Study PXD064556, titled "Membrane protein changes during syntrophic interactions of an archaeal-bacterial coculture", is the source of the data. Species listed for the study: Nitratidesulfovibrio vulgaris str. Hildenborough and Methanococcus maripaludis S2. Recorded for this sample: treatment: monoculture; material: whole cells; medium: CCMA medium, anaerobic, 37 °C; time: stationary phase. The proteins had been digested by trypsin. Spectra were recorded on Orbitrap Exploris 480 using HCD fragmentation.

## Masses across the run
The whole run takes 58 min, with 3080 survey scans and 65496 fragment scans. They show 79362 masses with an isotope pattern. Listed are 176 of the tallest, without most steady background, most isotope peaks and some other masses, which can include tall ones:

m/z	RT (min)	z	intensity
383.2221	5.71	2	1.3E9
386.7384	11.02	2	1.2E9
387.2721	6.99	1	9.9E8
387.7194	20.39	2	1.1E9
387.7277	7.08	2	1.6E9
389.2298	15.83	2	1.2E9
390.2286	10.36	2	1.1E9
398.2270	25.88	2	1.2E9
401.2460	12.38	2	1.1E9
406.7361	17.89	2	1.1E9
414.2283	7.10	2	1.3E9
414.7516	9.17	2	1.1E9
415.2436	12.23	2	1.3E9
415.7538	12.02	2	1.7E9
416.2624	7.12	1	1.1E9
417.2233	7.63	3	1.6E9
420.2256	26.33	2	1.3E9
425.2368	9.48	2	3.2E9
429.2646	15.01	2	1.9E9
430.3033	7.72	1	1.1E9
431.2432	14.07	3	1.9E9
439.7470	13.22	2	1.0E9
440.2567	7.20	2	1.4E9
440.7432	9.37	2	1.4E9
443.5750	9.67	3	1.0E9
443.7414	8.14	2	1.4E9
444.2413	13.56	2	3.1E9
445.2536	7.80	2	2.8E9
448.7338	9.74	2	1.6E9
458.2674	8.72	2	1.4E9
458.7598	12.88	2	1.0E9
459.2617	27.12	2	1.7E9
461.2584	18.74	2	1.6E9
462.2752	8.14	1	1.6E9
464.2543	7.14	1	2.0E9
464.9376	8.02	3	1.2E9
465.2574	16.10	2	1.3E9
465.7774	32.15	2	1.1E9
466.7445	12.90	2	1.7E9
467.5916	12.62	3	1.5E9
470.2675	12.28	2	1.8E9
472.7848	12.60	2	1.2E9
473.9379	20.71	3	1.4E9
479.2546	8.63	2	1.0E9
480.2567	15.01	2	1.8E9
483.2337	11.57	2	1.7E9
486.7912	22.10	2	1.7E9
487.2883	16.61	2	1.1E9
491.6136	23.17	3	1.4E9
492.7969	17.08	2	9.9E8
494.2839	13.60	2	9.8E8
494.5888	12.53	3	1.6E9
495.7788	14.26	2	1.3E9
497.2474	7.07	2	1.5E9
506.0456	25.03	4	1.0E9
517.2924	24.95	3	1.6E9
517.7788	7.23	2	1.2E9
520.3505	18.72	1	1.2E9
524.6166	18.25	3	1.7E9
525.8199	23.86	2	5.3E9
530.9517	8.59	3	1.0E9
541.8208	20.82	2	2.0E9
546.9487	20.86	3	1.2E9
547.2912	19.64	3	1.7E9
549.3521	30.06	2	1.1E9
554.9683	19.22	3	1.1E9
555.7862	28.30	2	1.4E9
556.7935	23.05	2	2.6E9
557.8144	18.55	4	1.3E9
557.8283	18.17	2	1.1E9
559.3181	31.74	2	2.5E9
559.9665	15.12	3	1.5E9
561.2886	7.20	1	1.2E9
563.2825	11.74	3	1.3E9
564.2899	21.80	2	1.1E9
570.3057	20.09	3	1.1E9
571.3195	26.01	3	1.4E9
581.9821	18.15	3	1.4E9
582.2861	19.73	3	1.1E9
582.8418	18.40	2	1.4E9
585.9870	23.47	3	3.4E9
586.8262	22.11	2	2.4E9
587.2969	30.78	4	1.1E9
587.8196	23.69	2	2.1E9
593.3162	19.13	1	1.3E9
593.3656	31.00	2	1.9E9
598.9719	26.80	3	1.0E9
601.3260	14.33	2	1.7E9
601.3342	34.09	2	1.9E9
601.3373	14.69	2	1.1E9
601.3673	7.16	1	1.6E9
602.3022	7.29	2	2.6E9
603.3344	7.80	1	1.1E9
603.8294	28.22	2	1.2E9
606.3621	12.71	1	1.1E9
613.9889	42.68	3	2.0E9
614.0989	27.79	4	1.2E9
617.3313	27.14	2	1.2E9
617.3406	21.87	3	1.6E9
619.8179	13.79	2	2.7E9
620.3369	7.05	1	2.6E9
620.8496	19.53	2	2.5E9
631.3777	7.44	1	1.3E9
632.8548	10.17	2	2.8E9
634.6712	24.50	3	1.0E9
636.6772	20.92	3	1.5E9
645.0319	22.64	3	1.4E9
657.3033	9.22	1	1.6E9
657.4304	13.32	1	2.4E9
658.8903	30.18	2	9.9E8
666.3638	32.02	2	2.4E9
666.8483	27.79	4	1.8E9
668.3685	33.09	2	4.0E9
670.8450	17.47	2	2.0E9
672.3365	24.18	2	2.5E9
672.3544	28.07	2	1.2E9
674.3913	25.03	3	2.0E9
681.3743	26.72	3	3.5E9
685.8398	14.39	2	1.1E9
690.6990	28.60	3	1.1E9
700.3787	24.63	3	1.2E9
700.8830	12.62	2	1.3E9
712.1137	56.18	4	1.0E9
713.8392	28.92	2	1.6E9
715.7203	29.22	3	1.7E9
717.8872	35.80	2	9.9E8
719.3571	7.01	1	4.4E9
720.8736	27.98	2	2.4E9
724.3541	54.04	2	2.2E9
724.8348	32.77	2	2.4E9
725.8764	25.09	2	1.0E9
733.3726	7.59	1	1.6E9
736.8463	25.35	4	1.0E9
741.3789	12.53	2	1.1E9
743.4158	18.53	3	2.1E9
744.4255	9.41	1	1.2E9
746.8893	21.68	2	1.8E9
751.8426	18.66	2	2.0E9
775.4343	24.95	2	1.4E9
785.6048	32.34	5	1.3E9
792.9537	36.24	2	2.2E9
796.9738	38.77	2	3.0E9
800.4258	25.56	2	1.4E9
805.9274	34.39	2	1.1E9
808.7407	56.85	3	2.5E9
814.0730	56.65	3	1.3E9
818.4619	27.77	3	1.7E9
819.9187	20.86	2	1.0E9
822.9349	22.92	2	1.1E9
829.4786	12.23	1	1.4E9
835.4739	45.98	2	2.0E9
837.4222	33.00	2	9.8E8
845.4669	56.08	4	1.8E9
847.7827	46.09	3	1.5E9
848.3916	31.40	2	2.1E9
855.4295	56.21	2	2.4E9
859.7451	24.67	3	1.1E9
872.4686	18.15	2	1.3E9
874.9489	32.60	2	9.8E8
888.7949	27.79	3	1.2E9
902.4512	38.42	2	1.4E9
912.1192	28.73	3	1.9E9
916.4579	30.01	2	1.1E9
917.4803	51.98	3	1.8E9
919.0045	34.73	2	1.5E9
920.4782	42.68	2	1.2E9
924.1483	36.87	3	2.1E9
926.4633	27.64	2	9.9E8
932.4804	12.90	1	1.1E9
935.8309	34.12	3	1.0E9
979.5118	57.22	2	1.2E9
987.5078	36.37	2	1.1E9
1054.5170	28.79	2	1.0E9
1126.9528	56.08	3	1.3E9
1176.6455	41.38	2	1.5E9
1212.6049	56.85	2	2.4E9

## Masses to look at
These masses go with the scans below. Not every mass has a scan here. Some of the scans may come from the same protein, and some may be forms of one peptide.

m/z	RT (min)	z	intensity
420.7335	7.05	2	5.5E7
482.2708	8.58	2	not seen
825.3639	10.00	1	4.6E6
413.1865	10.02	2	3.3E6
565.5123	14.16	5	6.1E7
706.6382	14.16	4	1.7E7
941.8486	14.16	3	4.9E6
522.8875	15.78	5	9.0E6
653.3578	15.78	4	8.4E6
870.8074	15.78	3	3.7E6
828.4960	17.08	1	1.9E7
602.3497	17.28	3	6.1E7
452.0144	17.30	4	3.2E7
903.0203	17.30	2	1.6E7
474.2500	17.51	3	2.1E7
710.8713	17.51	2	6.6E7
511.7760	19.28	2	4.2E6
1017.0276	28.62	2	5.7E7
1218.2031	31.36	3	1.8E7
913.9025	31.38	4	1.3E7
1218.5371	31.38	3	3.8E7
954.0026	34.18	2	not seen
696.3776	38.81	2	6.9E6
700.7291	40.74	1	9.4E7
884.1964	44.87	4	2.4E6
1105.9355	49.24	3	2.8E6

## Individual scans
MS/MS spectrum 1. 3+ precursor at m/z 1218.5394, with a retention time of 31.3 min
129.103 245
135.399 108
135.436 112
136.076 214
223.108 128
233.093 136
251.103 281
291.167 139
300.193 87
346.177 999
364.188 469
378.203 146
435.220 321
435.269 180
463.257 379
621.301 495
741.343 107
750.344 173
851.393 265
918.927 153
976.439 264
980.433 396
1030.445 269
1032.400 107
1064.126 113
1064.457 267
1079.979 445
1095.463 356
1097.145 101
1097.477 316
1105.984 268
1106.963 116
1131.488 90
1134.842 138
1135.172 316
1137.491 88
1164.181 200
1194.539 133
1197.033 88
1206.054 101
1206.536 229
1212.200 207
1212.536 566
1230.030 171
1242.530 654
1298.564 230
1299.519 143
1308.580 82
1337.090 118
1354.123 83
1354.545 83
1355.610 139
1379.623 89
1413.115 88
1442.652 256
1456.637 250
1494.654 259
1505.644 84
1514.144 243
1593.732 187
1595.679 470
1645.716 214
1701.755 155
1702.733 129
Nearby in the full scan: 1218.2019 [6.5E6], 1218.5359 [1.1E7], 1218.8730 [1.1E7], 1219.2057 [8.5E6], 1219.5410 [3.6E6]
Sequence: YSLVYDSTQHNADVKDDGSDSIFDETEWGSGSK at M+1
Chance of being right: 0.99
Protein: Flagellin (flaB3, Q6LWP1)
Peak assignments: 129.10 (y1-H2O); 136.08 (immonium Y); 223.11 (a2); 233.09 (b2-H2O); 251.10 (b2); 291.17 (y3); 300.19 (internal-SLV); 346.18 (b3-H2O); 364.19 (b3); 378.20 (y4); 435.22 (y5); 463.26 (b4); 621.30 (y6); 741.34 (b6); 750.34 (y7); 851.39 (y8); 918.93 (b16^2); 976.44 (b17^2); 980.43 (y9); 1030.45 (y19^2); 1079.98 (y20^2); 1095.46 (y10); 1097.15 (y30^3); 1097.48 (b20-NH3^2); 1105.98 (b20^2); 1134.84 (y31^3); 1135.17 (y31^3+i); 1137.49 (y21^2); 1194.54 (b10); 1197.03 (b22-H2O^2); 1212.20 (prec-H2O^3); 1212.54 (prec-NH3^3); 1230.03 (y23^2); 1242.53 (y11); 1298.56 (y24^2); 1308.58 (b11); 1337.09 (b24^2); 1355.61 (y12); 1379.62 (b12); 1413.12 (y26^2); 1442.65 (y13); 1456.64 (y27^2); 1494.65 (b13); 1505.64 (y28-NH3^2); 1514.14 (y28^2); 1593.73 (b14); 1595.68 (y29^2)

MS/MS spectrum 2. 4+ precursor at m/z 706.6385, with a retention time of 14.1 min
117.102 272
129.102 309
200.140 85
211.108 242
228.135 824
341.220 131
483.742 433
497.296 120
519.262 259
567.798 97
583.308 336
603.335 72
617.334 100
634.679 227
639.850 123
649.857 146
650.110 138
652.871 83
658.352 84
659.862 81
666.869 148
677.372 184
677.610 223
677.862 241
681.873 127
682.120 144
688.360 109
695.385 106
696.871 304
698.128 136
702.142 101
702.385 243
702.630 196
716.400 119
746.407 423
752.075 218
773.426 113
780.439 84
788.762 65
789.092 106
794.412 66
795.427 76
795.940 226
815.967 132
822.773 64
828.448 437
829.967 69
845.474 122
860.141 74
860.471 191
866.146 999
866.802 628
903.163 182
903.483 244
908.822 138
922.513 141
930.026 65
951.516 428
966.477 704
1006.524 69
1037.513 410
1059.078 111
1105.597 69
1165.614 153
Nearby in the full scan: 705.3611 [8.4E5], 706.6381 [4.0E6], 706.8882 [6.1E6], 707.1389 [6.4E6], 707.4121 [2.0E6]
Sequence: VQLTQHSKPDVVVNIKAPNEEHKGR
Chance of being right: 0.99
Protein: Desulfoferrodoxin, ferrous iron-binding site (rbo, Q6LY36)
Peak assignments: 200.14 (a2); 211.11 (b2-NH3); 228.14 (b2); 341.22 (b3); 483.74 (y8^2); 497.30 (y4); 519.26 (y9^2); 567.80 (b10^2); 583.31 (y10^2); 617.33 (b11^2); 634.68 (y17^3); 639.85 (y11^2); 649.86 (y23^4); 650.11 (y23^4+i); 658.35 (b12-NH3^2); 666.87 (b12^2); 677.37 (y18^3); 681.87 (y24^4); 682.12 (y24^4+i); 688.36 (y12-NH3^2); 696.87 (y12^2); 702.39 (prec-NH3^4); 702.63 (prec-NH3^4+i); 716.40 (b13^2); 746.41 (y13^2); 752.08 (y20^3); 773.43 (b14^2); 794.41 (b7); 795.94 (y14^2); 828.45 (y22^3); 829.97 (b15^2); 845.47 (y15^2); 866.15 (y23^3); 908.82 (y24^3); 922.51 (b8); 951.52 (y17^2); 966.48 (y8); 1037.51 (y9); 1059.08 (y19^2); 1165.61 (y10)

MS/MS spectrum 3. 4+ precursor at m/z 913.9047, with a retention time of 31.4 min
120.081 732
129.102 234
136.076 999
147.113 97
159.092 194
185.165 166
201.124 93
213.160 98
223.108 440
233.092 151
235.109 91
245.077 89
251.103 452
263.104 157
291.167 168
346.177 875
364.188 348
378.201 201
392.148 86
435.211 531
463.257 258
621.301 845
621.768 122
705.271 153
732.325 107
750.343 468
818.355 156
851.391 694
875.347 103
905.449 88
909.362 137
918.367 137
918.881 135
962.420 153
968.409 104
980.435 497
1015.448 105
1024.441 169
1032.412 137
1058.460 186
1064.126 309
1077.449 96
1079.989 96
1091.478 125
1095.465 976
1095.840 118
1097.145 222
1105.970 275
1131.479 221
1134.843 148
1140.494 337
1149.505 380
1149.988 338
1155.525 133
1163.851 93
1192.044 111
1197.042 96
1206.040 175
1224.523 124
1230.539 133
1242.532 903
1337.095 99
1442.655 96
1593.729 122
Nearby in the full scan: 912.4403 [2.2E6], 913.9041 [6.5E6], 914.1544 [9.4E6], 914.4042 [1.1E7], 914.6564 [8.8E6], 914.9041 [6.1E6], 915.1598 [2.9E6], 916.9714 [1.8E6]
Sequence: YSLVYDSTQHNADVKDDGSDSIFDETEWGSGSK
Chance of being right: 0.99
Protein: Flagellin (flaB3, Q6LWP1)
Peak assignments: 120.08 (immonium F); 129.10 (y1-H2O); 136.08 (immonium Y); 147.11 (y1); 159.09 (immonium W); 185.17 (internal-LV-CO); 201.12 (internal-SL); 213.16 (internal-LV); 223.11 (a2); 233.09 (b2-H2O); 235.11 (internal-FD-CO); 245.08 (internal-DE); 251.10 (b2); 263.10 (internal-FD); 291.17 (y3); 346.18 (b3-H2O); 364.19 (b3); 378.20 (y4); 392.15 (internal-FDE); 463.26 (b4); 621.30 (y6); 621.77 (y11^2); 732.33 (y7-H2O); 750.34 (y7); 851.39 (y8); 962.42 (y9-H2O); 980.44 (y9); 1064.13 (y29^3); 1077.45 (y10-H2O); 1079.99 (y20^2); 1095.47 (y10); 1097.15 (y30^3); 1105.97 (b20^2); 1134.84 (y31^3); 1140.49 (b31^3); 1149.51 (b21^2); 1163.85 (y32^3); 1197.04 (b22-H2O^2); 1206.04 (b22^2); 1224.52 (y11-H2O); 1242.53 (y11); 1337.10 (b24^2); 1442.66 (y13); 1593.73 (b14)

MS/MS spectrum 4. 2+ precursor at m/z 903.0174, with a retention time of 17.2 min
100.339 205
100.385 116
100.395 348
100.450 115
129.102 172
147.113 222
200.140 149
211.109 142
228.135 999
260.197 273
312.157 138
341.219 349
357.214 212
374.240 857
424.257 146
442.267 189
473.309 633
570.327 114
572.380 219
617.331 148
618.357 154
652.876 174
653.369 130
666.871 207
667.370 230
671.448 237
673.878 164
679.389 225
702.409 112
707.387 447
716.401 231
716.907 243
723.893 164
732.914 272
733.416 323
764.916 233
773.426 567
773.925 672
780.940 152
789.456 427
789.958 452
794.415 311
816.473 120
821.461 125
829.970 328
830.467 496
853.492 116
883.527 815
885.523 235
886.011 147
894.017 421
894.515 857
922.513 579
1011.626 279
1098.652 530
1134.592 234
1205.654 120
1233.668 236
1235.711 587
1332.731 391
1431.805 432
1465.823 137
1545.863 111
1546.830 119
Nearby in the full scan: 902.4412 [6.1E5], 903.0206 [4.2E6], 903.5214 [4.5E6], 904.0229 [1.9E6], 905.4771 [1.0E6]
Compared with scan 2, the neutral mass is about 1018.50 Da lighter. The peaks in common include scan 2's b3, b7, b8, b11^2, b12^2, b13^2, b14^2 and b15^2. Moved by the same mass: that scan's y10 to 147.11 (y1 here).
Sequence: VQLTQHSKPDVVVNIK
Chance of being right: 0.99
Protein: Desulfoferrodoxin, ferrous iron-binding site (rbo, Q6LY36)
Peak assignments: 129.10 (y1-H2O); 147.11 (y1); 200.14 (a2); 211.11 (b2-NH3); 228.14 (b2); 260.20 (y2); 312.16 (internal-PDV); 341.22 (b3); 357.21 (y3-NH3); 374.24 (y3); 424.26 (b4-H2O); 442.27 (b4); 473.31 (y4); 570.33 (b5); 572.38 (y5); 617.33 (b11^2); 618.36 (y11^2); 666.87 (b12^2); 667.37 (b12^2+i); 671.45 (y6); 673.88 (y12-NH3^2); 679.39 (a6); 707.39 (b6); 716.40 (b13^2); 716.91 (b13^2+i); 732.91 (y13^2); 733.42 (y13^2+i); 764.92 (b14-NH3^2); 773.43 (b14^2); 773.93 (b14^2+i); 780.94 (y14-NH3^2); 789.46 (y14^2); 789.96 (y14^2+i); 794.42 (b7); 821.46 (b15-NH3^2); 829.97 (b15^2); 830.47 (b15^2+i); 853.49 (y15^2); 883.53 (y8); 894.02 (prec-H2O^2); 894.52 (prec-NH3^2); 922.51 (b8); 1011.63 (y9); 1098.65 (y10); 1134.59 (b10); 1233.67 (b11); 1235.71 (y11); 1332.73 (b12); 1431.81 (b13)

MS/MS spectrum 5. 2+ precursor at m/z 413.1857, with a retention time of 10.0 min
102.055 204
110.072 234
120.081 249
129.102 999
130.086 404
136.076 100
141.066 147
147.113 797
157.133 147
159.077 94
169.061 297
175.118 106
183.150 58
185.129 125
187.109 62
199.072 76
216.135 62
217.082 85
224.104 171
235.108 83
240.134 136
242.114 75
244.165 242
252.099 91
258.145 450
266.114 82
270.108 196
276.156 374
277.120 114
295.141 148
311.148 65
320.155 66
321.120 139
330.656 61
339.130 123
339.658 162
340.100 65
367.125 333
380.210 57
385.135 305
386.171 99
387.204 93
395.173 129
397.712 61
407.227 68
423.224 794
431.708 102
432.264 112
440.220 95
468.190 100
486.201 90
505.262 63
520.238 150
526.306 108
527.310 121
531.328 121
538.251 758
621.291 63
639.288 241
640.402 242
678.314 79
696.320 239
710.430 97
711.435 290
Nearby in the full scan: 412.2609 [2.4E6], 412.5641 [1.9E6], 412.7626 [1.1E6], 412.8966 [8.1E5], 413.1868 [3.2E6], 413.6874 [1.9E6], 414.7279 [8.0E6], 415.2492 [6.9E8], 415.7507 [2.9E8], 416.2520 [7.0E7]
Sequence: EGTDFEK
Chance of being right: 0.99
Protein: Desulfoferrodoxin, ferrous iron-binding site (rbo, Q6LY36)
Peak assignments: 102.06 (a1); 120.08 (immonium F); 129.10 (y1-H2O); 130.09 (y1-NH3); 147.11 (y1); 159.08 (a2); 169.06 (b2-H2O); 199.07 (internal-TD-H2O); 217.08 (internal-TD); 258.15 (y2-H2O); 270.11 (b3-H2O); 276.16 (y2); 277.12 (internal-FE); 311.15 (y5-H2O^2); 320.16 (y5^2); 339.66 (y6-H2O^2); 385.14 (b4-H2O); 423.22 (y3); 520.24 (y4-H2O); 538.25 (y4); 621.29 (y5-H2O); 678.31 (y6-H2O); 696.32 (y6)

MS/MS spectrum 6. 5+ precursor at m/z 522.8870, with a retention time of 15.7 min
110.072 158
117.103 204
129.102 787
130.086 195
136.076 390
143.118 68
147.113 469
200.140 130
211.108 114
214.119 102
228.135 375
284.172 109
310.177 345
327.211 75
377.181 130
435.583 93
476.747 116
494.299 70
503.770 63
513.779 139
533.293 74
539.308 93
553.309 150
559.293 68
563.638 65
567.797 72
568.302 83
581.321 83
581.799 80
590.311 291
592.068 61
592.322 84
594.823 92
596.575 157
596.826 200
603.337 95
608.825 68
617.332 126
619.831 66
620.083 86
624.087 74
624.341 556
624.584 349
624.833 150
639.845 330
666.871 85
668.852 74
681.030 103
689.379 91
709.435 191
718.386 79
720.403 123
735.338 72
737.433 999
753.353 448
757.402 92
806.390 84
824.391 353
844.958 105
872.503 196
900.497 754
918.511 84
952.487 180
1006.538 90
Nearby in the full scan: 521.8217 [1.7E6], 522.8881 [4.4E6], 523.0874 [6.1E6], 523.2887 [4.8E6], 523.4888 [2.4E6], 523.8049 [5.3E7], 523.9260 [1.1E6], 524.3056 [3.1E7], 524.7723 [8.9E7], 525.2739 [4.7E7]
Against scan 2, this peptide measures about 213.13 Da lighter. The peaks in common include that scan's b2, b10^2, b11^2 and b12^2. Moved by the same mass, divided by the ion's charge: that scan's y4 to 284.17 (y2 here), y8 to 753.35 (y6 here), y8^2 to 377.18 (y6^2 here), y9 to 824.39 (y7 here), y10 to 952.49 (y8 here).
Sequence: VQLTQHSKPDVVVNIKAPNEEHK
Chance of being right: 0.99
Protein: Desulfoferrodoxin, ferrous iron-binding site (rbo, Q6LY36)
Peak assignments: 110.07 (immonium H); 129.10 (y1-H2O); 130.09 (y1-NH3); 147.11 (y1); 200.14 (a2); 211.11 (b2-NH3); 214.12 (internal-VN); 228.14 (b2); 284.17 (y2); 377.18 (y6^2); 476.75 (y8^2); 533.29 (y9^2); 563.64 (y15^3); 567.80 (b10^2); 568.30 (b10^2+i); 581.80 (y10-NH3^2); 590.31 (y10^2); 608.83 (b11-NH3^2); 617.33 (b11^2); 624.34 (internal-PDVVVN); 639.85 (y11^2); 666.87 (b12^2); 681.03 (y18^3); 689.38 (y12^2); 735.34 (y6-H2O); 753.35 (y6); 757.40 (y20^3); 824.39 (y7); 844.96 (y15^2); 952.49 (y8)

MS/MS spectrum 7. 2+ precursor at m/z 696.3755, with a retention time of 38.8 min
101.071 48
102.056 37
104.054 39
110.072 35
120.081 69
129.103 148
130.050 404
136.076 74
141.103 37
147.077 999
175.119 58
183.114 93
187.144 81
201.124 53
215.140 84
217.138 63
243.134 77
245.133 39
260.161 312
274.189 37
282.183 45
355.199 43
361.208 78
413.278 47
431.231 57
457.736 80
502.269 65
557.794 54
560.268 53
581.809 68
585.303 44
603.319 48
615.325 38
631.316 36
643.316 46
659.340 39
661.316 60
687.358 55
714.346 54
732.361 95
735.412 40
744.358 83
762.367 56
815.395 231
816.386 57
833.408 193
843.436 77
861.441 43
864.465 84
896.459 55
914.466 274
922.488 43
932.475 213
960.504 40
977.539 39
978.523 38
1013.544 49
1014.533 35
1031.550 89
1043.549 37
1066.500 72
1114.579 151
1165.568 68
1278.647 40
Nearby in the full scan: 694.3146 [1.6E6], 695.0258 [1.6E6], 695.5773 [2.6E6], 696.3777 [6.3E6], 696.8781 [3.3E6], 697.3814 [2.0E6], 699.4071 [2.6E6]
Sequence: APSVFTETVVTLQ
Chance of being right: 0.99
Protein: Flagellin (flaB3, Q6LWP1)
Peak assignments: 101.07 (immonium Q); 102.06 (immonium E); 120.08 (immonium F); 130.05 (y1-NH3); 141.10 (a2); 147.08 (y1); 183.11 (internal-TV-H2O); 187.14 (internal-TL-CO); 201.12 (internal-TV); 215.14 (internal-TL); 243.13 (y2-NH3); 260.16 (y2); 355.20 (b4); 361.21 (y3); 413.28 (internal-VVTL); 431.23 (internal-PSVF); 502.27 (b5); 585.30 (b6-H2O); 603.32 (b6); 714.35 (b7-H2O); 732.36 (b7); 815.40 (b8-H2O); 833.41 (b8); 914.47 (b9-H2O); 932.48 (b9); 1013.54 (b10-H2O); 1031.55 (b10); 1114.58 (b11-H2O)

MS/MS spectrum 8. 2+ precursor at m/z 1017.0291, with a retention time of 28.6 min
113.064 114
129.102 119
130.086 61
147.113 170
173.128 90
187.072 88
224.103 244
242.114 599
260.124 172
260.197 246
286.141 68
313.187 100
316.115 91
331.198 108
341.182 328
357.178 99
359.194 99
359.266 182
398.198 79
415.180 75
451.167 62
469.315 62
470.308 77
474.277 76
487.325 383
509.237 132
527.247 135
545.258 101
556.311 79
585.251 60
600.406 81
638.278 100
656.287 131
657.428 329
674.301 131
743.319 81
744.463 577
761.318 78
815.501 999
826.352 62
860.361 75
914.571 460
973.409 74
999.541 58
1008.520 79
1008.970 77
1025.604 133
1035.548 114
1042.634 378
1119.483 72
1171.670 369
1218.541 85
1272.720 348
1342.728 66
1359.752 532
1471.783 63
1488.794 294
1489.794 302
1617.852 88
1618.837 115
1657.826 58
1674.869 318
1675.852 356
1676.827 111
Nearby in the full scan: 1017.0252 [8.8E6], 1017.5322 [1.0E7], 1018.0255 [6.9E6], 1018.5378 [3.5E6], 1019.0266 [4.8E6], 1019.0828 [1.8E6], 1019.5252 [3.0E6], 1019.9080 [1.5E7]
Sequence: ASTVGEESTEQVASGIQVLK
Chance of being right: 0.99
Protein: Flagellin (flaB3, Q6LWP1)
Peak assignments: 129.10 (y1-H2O); 130.09 (y1-NH3); 147.11 (y1); 187.07 (internal-GE); 242.11 (b3-H2O); 260.12 (b3); 260.20 (y2); 286.14 (internal-VGE); 316.12 (internal-GEE); 331.20 (a4); 341.18 (b4-H2O); 357.18 (internal-EQV); 359.19 (b4); 359.27 (y3); 415.18 (internal-VGEE); 469.32 (y4-H2O); 487.33 (y4); 527.25 (b6-H2O); 545.26 (b6); 600.41 (y5); 656.29 (b7-H2O); 657.43 (y6); 674.30 (b7); 743.32 (b8-H2O); 744.46 (y7); 815.50 (y8); 914.57 (y9); 973.41 (b10-H2O); 1008.52 (prec-NH3^2); 1025.60 (y10-NH3); 1042.63 (y10); 1119.48 (b11); 1171.67 (y11); 1218.54 (b12); 1272.72 (y12); 1342.73 (y13-NH3); 1359.75 (y13); 1488.79 (y14); 1489.79 (y14+i); 1657.83 (y16-NH3); 1674.87 (y16)

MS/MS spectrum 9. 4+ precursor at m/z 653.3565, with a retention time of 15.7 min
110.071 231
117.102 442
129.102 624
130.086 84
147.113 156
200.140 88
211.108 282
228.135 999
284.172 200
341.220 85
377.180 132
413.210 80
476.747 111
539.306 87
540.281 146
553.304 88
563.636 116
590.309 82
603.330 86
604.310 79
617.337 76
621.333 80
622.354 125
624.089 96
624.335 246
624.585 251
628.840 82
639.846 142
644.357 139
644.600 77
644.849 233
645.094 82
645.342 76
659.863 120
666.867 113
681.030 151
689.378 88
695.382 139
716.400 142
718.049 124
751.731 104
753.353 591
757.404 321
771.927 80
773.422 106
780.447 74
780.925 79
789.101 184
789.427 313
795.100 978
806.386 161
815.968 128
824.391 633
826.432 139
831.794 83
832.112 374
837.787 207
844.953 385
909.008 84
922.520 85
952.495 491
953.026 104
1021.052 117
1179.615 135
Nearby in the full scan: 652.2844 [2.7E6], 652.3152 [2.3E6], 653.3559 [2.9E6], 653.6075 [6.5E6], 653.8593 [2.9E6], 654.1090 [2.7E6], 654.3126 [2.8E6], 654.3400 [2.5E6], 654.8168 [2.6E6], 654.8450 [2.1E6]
The same neutral mass as scan 6, in a different charge state and at about the same time. The peaks in common include that scan's y8^2, y10^2, y11^2, y12^2, y15^2, y15^3, y18^3 and y20^3.
Sequence: VQLTQHSKPDVVVNIKAPNEEHK
Chance of being right: 0.99
Protein: Desulfoferrodoxin, ferrous iron-binding site (rbo, Q6LY36)
Peak assignments: 110.07 (immonium H); 129.10 (y1-H2O); 130.09 (y1-NH3); 147.11 (y1); 200.14 (a2); 211.11 (b2-NH3); 228.14 (b2); 284.17 (y2); 341.22 (b3); 377.18 (y6^2); 413.21 (y3); 476.75 (y8^2); 553.30 (b5-NH3); 563.64 (y15^3); 590.31 (y10^2); 617.34 (b11^2); 624.34 (internal-PDVVVN); 639.85 (y11^2); 666.87 (b12^2); 681.03 (y18^3); 689.38 (y12^2); 716.40 (b13^2); 753.35 (y6); 757.40 (y20^3); 773.42 (b14^2); 795.10 (y21^3); 806.39 (y7-H2O); 824.39 (y7); 837.79 (y22^3); 844.95 (y15^2); 909.01 (y16^2); 922.52 (b8); 952.50 (y8); 1021.05 (y18^2); 1179.62 (y10)

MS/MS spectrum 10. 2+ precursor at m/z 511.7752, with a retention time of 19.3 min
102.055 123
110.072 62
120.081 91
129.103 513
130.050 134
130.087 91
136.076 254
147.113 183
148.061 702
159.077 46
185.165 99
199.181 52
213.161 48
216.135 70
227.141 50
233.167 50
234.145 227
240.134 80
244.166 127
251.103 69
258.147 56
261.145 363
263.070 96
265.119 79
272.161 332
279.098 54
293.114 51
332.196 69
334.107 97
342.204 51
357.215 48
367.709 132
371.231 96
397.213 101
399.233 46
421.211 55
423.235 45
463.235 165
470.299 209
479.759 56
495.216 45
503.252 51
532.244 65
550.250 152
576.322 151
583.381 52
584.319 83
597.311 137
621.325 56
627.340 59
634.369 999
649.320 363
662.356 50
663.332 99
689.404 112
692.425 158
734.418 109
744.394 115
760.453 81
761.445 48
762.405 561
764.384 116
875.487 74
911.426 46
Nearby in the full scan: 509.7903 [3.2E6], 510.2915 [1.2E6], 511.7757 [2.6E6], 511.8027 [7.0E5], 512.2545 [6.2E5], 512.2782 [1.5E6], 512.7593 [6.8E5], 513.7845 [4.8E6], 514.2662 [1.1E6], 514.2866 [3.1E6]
Sequence: YEKEVIIE
Chance of being right: 0.99
Protein: Desulfoferrodoxin, ferrous iron-binding site (rbo, Q6LY36)
Peak assignments: 102.06 (immonium E); 130.05 (y1-H2O); 136.08 (immonium Y); 148.06 (y1); 261.15 (y2); 265.12 (a2); 293.11 (b2); 342.20 (internal-EVI); 357.22 (internal-KEV); 421.21 (b3); 470.30 (internal-KEVI); 532.24 (b4-H2O); 550.25 (b4); 621.33 (a5); 649.32 (b5); 744.39 (b6-H2O); 762.41 (b6); 875.49 (b7)

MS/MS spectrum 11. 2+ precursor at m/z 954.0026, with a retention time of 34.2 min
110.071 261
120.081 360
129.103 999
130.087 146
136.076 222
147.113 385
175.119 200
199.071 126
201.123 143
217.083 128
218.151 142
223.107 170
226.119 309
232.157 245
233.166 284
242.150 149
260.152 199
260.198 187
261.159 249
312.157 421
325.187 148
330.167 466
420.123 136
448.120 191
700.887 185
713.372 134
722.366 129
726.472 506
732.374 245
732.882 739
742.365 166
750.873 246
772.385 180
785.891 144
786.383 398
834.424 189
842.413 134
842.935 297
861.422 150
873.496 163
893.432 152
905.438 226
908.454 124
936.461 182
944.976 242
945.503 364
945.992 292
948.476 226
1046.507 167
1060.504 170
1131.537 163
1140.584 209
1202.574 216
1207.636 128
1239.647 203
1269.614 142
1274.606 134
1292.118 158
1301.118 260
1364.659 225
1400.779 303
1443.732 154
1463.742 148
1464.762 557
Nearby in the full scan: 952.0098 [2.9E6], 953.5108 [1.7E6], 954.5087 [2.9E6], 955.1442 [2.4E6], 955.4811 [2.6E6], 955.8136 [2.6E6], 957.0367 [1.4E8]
Sequence: unassigned

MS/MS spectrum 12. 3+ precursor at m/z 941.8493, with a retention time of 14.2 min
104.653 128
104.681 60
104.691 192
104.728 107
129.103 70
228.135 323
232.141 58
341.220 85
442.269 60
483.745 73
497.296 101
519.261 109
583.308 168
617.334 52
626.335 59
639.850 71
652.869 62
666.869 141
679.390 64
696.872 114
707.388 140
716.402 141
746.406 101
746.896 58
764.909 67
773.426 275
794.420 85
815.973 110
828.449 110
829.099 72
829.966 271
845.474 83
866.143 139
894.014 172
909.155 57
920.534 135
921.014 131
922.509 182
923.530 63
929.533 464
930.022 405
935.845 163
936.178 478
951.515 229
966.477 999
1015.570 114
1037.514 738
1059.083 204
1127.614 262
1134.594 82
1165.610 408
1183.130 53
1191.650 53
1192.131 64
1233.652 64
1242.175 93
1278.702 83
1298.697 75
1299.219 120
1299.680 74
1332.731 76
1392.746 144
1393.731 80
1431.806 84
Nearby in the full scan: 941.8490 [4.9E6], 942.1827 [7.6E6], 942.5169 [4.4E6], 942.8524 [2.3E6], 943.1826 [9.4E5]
Same neutral mass as scan 2, at another charge and at about the same time. The peaks in common include that scan's y11^2, y12^2, y13^2, y15^2, y17^2, y19^2, y22^3 and y23^3.
Sequence: VQLTQHSKPDVVVNIKAPNEEHKGR
Chance of being right: 0.99
Protein: Desulfoferrodoxin, ferrous iron-binding site (rbo, Q6LY36)
Peak assignments: 228.14 (b2); 232.14 (y2); 341.22 (b3); 442.27 (b4); 483.75 (y8^2); 497.30 (y4); 519.26 (y9^2); 583.31 (y10^2); 617.33 (b11^2); 626.34 (y5); 639.85 (y11^2); 666.87 (b12^2); 679.39 (a6); 696.87 (y12^2); 707.39 (b6); 716.40 (b13^2); 746.41 (y13^2); 764.91 (b14-NH3^2); 773.43 (b14^2); 794.42 (b7); 828.45 (y22^3); 829.97 (b15^2); 845.47 (y15^2); 866.14 (y23^3); 894.01 (b16^2); 920.53 (b17-H2O^2); 921.01 (b17-NH3^2); 922.51 (b8); 929.53 (b17^2); 935.85 (prec-H2O^3); 936.18 (prec-NH3^3); 951.52 (y17^2); 966.48 (y8); 1015.57 (y18^2); 1037.51 (y9); 1059.08 (y19^2); 1127.61 (y20^2); 1134.59 (b10); 1165.61 (y10); 1183.13 (y21-NH3^2); 1191.65 (y21^2); 1233.65 (b11); 1242.18 (y22^2); 1278.70 (y11); 1298.70 (y23^2); 1332.73 (b12); 1392.75 (y12); 1431.81 (b13)

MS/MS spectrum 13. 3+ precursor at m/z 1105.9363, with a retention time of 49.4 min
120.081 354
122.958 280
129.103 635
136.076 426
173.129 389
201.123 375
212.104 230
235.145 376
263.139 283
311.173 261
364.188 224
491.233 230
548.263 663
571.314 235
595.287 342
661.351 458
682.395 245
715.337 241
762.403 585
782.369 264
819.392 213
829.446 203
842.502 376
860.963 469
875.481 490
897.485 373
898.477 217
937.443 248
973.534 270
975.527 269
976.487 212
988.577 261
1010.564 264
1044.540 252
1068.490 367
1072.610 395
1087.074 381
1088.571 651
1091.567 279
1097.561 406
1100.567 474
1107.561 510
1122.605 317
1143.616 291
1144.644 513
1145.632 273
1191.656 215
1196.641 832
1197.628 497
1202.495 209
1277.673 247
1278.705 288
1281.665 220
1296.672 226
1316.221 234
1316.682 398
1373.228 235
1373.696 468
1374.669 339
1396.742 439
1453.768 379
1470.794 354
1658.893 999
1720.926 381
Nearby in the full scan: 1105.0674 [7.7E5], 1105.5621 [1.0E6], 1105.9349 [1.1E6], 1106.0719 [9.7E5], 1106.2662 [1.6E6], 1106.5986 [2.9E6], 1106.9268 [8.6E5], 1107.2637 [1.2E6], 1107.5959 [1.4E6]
Sequence: TTIDKLAVMVAPNVGGEIDLSTTILTLGTGDAK at M+1
Chance of being right: 0.50
Also possible: TTIDKLAVMVAPN[Deamidated]VGGEIDLSTTILTLGTGDAK, 0.20
Either deamidation, or the instrument picked a heavier isotope.
Protein: Flagellin (flaB3, Q6LWP1), if the peptide is right
Peak assignments under the best match: 129.10 (y1-H2O); 201.12 (y2-NH3); 548.26 (y6); 661.35 (y7); 762.40 (y8); 842.50 (b8); 875.48 (y9); 973.53 (b9); 988.58 (y10); 1072.61 (b10); 1277.67 (y13)

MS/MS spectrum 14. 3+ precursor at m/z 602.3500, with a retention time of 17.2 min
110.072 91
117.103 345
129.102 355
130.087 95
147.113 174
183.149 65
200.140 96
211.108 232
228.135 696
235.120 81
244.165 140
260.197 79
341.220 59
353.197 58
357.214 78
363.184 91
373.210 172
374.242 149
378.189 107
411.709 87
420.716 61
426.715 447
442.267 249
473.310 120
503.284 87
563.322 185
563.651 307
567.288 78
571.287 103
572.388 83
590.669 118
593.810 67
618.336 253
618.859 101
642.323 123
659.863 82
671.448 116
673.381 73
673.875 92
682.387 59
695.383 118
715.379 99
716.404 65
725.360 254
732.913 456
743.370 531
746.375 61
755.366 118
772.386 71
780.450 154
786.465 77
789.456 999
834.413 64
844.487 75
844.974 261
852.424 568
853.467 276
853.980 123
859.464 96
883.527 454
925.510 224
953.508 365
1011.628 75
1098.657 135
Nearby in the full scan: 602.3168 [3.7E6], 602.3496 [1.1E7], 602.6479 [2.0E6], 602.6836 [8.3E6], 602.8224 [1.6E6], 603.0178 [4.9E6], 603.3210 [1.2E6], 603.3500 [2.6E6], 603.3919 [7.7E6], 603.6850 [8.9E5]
Same neutral mass as scan 4, at another charge and at about the same time. Shared peaks include scan 4's y3, y4, y6, y8, y9, y10, y13^2 and y14^2.
Sequence: VQLTQHSKPDVVVNIK
Chance of being right: 0.99
Protein: Desulfoferrodoxin, ferrous iron-binding site (rbo, Q6LY36)
Peak assignments: 110.07 (immonium H); 129.10 (y1-H2O); 130.09 (y1-NH3); 147.11 (y1); 200.14 (a2); 211.11 (b2-NH3); 228.14 (b2); 260.20 (y2); 341.22 (b3); 353.20 (internal-HSK); 357.21 (y3-NH3); 374.24 (y3); 442.27 (b4); 473.31 (y4); 671.45 (y6); 673.38 (y12-H2O^2); 673.88 (y12-NH3^2); 682.39 (y12^2); 716.40 (b13^2); 732.91 (y13^2); 780.45 (y14-H2O^2); 789.46 (y14^2); 844.49 (y15-H2O^2); 844.97 (y15-NH3^2); 883.53 (y8); 1011.63 (y9); 1098.66 (y10)

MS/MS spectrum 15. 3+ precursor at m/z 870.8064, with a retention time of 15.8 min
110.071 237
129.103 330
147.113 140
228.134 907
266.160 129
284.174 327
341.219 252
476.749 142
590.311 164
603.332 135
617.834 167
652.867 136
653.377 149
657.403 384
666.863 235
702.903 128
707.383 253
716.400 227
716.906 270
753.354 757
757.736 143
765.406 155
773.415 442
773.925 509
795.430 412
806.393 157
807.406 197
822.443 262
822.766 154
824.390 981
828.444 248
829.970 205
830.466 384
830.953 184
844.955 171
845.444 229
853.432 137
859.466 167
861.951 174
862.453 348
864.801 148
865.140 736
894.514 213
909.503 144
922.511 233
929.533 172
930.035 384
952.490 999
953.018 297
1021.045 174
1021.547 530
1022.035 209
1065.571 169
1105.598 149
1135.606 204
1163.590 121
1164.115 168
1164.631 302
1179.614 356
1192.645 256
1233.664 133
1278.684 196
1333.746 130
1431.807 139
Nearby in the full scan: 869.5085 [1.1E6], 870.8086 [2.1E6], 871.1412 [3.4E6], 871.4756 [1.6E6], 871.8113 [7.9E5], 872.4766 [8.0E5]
The same neutral mass as scan 9, in a different charge state and at about the same time. Shared peaks include scan 9's y6, y7, y8, y8^2, y10, y10^2, y15^2 and y18^2.
Sequence: VQLTQHSKPDVVVNIKAPNEEHK
Chance of being right: 0.99
Protein: Desulfoferrodoxin, ferrous iron-binding site (rbo, Q6LY36)
Peak assignments: 110.07 (immonium H); 129.10 (y1-H2O); 147.11 (y1); 228.13 (b2); 266.16 (y2-H2O); 284.17 (y2); 341.22 (b3); 476.75 (y8^2); 590.31 (y10^2); 666.86 (b12^2); 707.38 (b6); 716.40 (b13^2); 716.91 (b13^2+i); 753.35 (y6); 773.42 (b14^2); 824.39 (y7); 829.97 (b15^2); 830.47 (b15^2+i); 844.96 (y15^2); 864.80 (prec-H2O^3); 865.14 (prec-NH3^3); 894.51 (a8); 922.51 (b8); 929.53 (b17^2); 952.49 (y8); 1021.05 (y18^2); 1065.57 (y9); 1135.61 (y20^2); 1164.12 (b21^2); 1179.61 (y10); 1233.66 (b11); 1278.68 (y11); 1431.81 (b13)

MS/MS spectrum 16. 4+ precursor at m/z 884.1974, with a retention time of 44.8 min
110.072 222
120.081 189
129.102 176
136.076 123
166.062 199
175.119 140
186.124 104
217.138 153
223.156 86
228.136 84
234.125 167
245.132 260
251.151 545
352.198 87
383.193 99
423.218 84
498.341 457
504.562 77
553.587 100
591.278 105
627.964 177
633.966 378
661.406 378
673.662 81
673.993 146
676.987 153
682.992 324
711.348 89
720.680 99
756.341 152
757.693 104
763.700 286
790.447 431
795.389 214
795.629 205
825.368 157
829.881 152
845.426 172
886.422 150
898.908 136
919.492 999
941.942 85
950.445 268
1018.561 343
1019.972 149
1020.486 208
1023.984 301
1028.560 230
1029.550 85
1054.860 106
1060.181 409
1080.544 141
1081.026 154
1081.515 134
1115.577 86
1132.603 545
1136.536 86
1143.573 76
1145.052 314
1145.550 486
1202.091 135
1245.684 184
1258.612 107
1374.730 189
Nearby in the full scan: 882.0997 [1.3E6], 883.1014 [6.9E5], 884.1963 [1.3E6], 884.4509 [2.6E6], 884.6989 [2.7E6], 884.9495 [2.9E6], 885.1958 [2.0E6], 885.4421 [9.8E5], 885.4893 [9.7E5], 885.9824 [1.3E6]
Sequence: IHTAGVEHPMEDGHFIQFIELNVEEYPLLR
Chance of being right: 0.99
Protein: Desulfoferrodoxin, ferrous iron-binding site (rbo, Q6LY36)
Peak assignments: 110.07 (immonium H); 120.08 (immonium F); 136.08 (immonium Y); 175.12 (y1); 223.16 (a2); 228.14 (internal-LN); 251.15 (b2); 352.20 (b3); 423.22 (b8^2); 498.34 (y4); 504.56 (b14^3); 553.59 (b15^3); 591.28 (b16^3); 633.97 (b17^3); 661.41 (y5); 682.99 (b18^3); 720.68 (b19^3); 756.34 (b14^2); 763.70 (b20^3); 790.45 (y6); 829.88 (b15^2); 845.43 (b8); 886.42 (b16^2); 919.49 (y7); 941.94 (b17-NH3^2); 950.45 (b17^2); 1018.56 (y8); 1023.98 (b18^2); 1115.58 (y9-NH3); 1132.60 (y9); 1136.54 (b20-NH3^2); 1145.05 (b20^2); 1145.55 (b20^2+i); 1245.68 (y10); 1258.61 (b22^2); 1374.73 (y11)

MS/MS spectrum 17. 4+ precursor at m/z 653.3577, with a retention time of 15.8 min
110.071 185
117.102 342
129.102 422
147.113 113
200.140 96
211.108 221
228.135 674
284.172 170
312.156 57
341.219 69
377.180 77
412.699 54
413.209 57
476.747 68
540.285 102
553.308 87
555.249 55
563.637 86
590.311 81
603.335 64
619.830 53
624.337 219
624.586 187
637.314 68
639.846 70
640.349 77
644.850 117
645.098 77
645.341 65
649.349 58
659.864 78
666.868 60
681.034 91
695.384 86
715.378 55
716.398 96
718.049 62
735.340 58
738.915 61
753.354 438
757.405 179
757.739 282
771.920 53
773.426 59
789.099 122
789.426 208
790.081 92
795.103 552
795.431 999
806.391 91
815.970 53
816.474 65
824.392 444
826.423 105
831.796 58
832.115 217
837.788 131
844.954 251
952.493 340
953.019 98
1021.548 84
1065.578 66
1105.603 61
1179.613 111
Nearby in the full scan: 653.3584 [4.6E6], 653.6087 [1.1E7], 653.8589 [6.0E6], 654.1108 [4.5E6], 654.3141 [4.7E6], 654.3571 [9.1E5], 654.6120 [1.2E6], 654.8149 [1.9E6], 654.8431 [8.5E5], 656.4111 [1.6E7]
The same neutral mass as scan 6, at another charge and at about the same time. Shared peaks include that scan's y8, y8^2, y10^2, y11^2, y15^2, y15^3, y18^3 and y20^3.
Sequence: VQLTQHSKPDVVVNIKAPNEEHK
Chance of being right: 0.99
Protein: Desulfoferrodoxin, ferrous iron-binding site (rbo, Q6LY36)
Peak assignments: 110.07 (immonium H); 129.10 (y1-H2O); 147.11 (y1); 200.14 (a2); 211.11 (b2-NH3); 228.14 (b2); 284.17 (y2); 312.16 (internal-PDV); 341.22 (b3); 377.18 (y6^2); 412.70 (y7^2); 476.75 (y8^2); 563.64 (y15^3); 590.31 (y10^2); 624.34 (internal-PDVVVN); 639.85 (y11^2); 640.35 (y11^2+i); 666.87 (b12^2); 681.03 (y18^3); 716.40 (b13^2); 735.34 (y6-H2O); 738.92 (y13^2); 753.35 (y6); 757.41 (y20^3); 757.74 (y20^3+i); 773.43 (b14^2); 795.10 (y21^3); 795.43 (y21^3+i); 824.39 (y7); 837.79 (y22^3); 844.95 (y15^2); 952.49 (y8); 1065.58 (y9); 1179.61 (y10)

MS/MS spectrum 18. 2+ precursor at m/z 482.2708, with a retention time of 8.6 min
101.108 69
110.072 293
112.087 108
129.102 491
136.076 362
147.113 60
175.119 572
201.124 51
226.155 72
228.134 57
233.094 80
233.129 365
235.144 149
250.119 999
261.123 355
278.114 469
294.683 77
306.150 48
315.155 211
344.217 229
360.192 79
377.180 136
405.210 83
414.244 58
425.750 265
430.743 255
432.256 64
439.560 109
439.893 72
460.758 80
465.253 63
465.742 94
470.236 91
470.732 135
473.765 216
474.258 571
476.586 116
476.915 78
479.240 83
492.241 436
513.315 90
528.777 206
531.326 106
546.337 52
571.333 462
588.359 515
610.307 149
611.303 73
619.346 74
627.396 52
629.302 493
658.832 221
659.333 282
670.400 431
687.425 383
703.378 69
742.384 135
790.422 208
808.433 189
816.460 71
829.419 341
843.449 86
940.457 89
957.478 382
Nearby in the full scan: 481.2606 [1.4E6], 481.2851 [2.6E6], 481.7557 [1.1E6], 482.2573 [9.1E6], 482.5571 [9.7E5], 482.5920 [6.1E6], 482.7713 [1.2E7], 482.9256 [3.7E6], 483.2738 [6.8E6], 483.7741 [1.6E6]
Sequence: no reliable match
Seems to contain ions of: KPYVQSIHSTER/3 at m/z 482.26, with 175.12 (y1); 226.16 (b2); 405.21 (y3); 492.24 (y4); 629.30 (y5); 703.38 (b6); 742.38 (y6); 816.46 (b7); 829.42 (y7); 957.48 (y8)

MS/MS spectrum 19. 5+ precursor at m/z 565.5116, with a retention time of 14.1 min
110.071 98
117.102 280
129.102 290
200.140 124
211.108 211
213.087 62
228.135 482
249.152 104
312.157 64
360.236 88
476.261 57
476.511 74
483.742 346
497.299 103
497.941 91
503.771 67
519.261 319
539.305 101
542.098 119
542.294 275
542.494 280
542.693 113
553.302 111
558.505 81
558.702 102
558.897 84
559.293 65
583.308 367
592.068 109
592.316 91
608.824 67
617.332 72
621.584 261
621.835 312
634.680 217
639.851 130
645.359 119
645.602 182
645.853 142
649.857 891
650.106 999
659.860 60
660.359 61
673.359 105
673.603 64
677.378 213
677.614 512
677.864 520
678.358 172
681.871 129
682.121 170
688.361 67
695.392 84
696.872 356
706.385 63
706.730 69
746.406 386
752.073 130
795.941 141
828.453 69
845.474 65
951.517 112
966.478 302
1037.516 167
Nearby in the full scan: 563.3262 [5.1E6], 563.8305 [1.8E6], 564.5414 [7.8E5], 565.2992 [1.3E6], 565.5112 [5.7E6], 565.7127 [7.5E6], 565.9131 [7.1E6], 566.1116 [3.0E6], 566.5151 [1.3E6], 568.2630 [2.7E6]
The same neutral mass as scan 2, at another charge and at about the same time. Shared peaks include that scan's y12^2, y13^2, y14^2, y15^2, y17^2, y17^3, y18^3 and y20^3.
Sequence: VQLTQHSKPDVVVNIKAPNEEHKGR
Chance of being right: 0.99
Protein: Desulfoferrodoxin, ferrous iron-binding site (rbo, Q6LY36)
Peak assignments: 110.07 (immonium H); 200.14 (a2); 211.11 (b2-NH3); 213.09 (internal-PD); 228.14 (b2); 249.15 (y4^2); 312.16 (internal-PDV); 360.24 (y3); 483.74 (y8^2); 497.30 (y4); 497.94 (y13^3); 519.26 (y9^2); 553.30 (b5-NH3); 583.31 (y10^2); 608.82 (b11-NH3^2); 617.33 (b11^2); 634.68 (y17^3); 639.85 (y11^2); 677.38 (y18^3); 688.36 (y12-NH3^2); 696.87 (y12^2); 706.39 (y19^3); 746.41 (y13^2); 752.07 (y20^3); 795.94 (y14^2); 845.47 (y15^2); 951.52 (y17^2); 966.48 (y8); 1037.52 (y9)

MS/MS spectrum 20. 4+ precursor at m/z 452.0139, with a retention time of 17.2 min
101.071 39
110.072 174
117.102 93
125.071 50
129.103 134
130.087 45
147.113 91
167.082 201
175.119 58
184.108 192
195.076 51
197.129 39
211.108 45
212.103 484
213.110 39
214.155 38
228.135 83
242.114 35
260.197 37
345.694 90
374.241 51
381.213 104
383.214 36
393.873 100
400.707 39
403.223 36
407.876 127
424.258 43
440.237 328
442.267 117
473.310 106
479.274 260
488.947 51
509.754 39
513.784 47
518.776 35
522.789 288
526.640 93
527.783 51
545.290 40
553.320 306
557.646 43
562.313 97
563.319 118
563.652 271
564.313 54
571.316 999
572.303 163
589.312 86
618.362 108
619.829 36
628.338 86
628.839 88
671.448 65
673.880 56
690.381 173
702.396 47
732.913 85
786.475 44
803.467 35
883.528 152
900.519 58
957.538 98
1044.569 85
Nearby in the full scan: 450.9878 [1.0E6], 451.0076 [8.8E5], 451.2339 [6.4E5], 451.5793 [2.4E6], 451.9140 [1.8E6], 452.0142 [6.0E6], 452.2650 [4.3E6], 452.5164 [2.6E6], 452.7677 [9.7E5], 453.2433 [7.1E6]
The same neutral mass as scan 14, in a different charge state and at about the same time. The peaks in common include scan 14's b4, y1, y2, y3, y4, y6, y8 and y13^2.
Sequence: VQLTQHSKPDVVVNIK
Chance of being right: 0.99
Protein: Desulfoferrodoxin, ferrous iron-binding site (rbo, Q6LY36)
Peak assignments: 101.07 (immonium Q); 110.07 (immonium H); 129.10 (y1-H2O); 130.09 (y1-NH3); 147.11 (y1); 211.11 (b2-NH3); 228.14 (b2); 260.20 (y2); 374.24 (y3); 424.26 (b4-H2O); 442.27 (b4); 473.31 (y4); 488.95 (y13^3); 526.64 (y14^3); 618.36 (y11^2); 671.45 (y6); 673.88 (y12-NH3^2); 732.91 (y13^2); 786.48 (y7); 883.53 (y8)

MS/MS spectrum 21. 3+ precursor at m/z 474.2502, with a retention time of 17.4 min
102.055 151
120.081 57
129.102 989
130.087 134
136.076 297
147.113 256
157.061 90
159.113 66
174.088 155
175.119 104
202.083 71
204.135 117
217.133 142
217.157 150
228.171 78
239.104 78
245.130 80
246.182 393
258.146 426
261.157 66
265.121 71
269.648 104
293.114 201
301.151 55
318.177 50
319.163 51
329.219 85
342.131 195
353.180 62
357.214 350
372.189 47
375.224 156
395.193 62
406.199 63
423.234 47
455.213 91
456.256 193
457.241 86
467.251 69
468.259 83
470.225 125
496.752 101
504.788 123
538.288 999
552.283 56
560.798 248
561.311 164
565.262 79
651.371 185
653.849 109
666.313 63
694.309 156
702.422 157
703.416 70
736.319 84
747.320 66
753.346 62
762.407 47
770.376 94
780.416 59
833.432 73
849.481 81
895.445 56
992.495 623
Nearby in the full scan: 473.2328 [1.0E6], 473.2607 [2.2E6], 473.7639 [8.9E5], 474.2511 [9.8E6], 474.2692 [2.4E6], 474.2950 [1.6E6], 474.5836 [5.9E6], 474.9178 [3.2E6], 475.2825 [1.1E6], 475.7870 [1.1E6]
Sequence: NSVKPDEIYEVK
Chance of being right: 0.99
Protein: Desulfoferrodoxin, ferrous iron-binding site (rbo, Q6LY36)
Peak assignments: 102.06 (immonium E); 129.10 (y1-H2O); 130.09 (y1-NH3); 136.08 (immonium Y); 147.11 (y1); 174.09 (a2); 202.08 (b2); 228.17 (y2-H2O); 246.18 (y2); 265.12 (internal-YE-CO); 269.65 (y4^2); 293.11 (internal-YE); 301.15 (b3); 342.13 (internal-PDE); 357.21 (y3-H2O); 375.22 (y3); 406.20 (internal-EIY); 455.21 (internal-PDEI); 470.23 (internal-KPDE); 496.75 (y8^2); 538.29 (y4); 552.28 (y9-NH3^2); 560.80 (y9^2); 651.37 (y5); 653.85 (y11^2); 747.32 (internal-PDEIYE); 753.35 (b7-NH3); 762.41 (y6-H2O); 770.38 (b7); 780.42 (y6); 895.45 (y7); 992.50 (y8)

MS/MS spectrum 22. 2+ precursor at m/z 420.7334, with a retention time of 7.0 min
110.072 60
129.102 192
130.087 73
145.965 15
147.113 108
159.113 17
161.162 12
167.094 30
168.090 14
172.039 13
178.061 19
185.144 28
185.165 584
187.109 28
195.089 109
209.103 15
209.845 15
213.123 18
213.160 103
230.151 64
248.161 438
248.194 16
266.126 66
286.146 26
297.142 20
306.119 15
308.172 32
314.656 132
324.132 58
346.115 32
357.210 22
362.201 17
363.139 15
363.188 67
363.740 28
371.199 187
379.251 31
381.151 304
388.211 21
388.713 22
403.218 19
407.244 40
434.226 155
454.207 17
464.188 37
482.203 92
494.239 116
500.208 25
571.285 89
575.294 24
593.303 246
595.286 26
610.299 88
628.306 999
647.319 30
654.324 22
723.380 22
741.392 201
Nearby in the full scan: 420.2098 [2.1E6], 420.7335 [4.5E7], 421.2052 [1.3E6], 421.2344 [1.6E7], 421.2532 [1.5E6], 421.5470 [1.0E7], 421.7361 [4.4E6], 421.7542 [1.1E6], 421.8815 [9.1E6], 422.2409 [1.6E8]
Sequence: VIGHADTK
Chance of being right: 0.99
Protein: Flagellin (flaB3, Q6LWP1)
Peak assignments: 110.07 (immonium H); 129.10 (y1-H2O); 130.09 (y1-NH3); 147.11 (y1); 167.09 (internal-GH-CO); 185.17 (a2); 195.09 (internal-GH); 209.10 (y4-NH3^2); 213.16 (b2); 230.15 (y2-H2O); 248.16 (y2); 266.13 (internal-GHA); 286.15 (y5^2); 308.17 (internal-IGH); 314.66 (y6^2); 324.13 (internal-HAD); 363.19 (y3); 371.20 (y7^2); 381.15 (internal-GHAD); 407.24 (b4); 434.23 (y4); 571.29 (y5); 575.29 (b6-H2O); 593.30 (b6); 610.30 (y6-H2O); 628.31 (y6); 723.38 (y7-H2O); 741.39 (y7)

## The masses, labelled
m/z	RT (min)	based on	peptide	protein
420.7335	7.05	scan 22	VIGHADTK	flaB3
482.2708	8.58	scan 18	no label	-
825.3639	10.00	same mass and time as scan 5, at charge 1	EGTDFEK	rbo
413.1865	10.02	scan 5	EGTDFEK	rbo
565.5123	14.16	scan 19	VQLTQHSKPDVVVNIKAPNEEHKGR	rbo
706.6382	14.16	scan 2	VQLTQHSKPDVVVNIKAPNEEHKGR	rbo
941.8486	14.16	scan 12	VQLTQHSKPDVVVNIKAPNEEHKGR	rbo
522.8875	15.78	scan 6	VQLTQHSKPDVVVNIKAPNEEHK	rbo
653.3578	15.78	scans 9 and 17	VQLTQHSKPDVVVNIKAPNEEHK	rbo
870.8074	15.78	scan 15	VQLTQHSKPDVVVNIKAPNEEHK	rbo
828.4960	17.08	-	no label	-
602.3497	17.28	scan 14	VQLTQHSKPDVVVNIK	rbo
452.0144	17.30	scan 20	VQLTQHSKPDVVVNIK	rbo
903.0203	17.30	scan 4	VQLTQHSKPDVVVNIK	rbo
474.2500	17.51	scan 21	NSVKPDEIYEVK	rbo
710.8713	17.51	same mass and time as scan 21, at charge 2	NSVKPDEIYEVK	rbo
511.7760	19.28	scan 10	YEKEVIIE	rbo
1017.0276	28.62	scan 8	ASTVGEESTEQVASGIQVLK	flaB3
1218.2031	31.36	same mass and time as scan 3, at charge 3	YSLVYDSTQHNADVKDDGSDSIFDETEWGSGSK	flaB3
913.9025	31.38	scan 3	YSLVYDSTQHNADVKDDGSDSIFDETEWGSGSK	flaB3
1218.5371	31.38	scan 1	YSLVYDSTQHNADVKDDGSDSIFDETEWGSGSK at M+1	flaB3
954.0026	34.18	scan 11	no label	-
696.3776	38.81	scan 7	APSVFTETVVTLQ	flaB3
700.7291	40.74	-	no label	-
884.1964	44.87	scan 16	IHTAGVEHPMEDGHFIQFIELNVEEYPLLR	rbo
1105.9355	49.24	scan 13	TTIDKLAVMVAPNVGGEIDLSTTILTLGTGDAK at M+1 (only a guess)	flaB3, if the peptide is right

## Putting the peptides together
- Scans 1, 3, 7, 8 and 22: 4 peptides of Flagellin (flaB3, Q6LWP1). These scans cover residues 46-73, 107-139 and 198-210 of its 210 residues. Scan 13 may belong here too.
- Scans 2, 4, 5, 6, 9, 10, 12, 14, 15, 16, 17, 19, 20 and 21: 7 peptides of Desulfoferrodoxin, ferrous iron-binding site (rbo, Q6LY36). These scans cover residues 11-17, 27-93 and 111-118 of its 118 residues.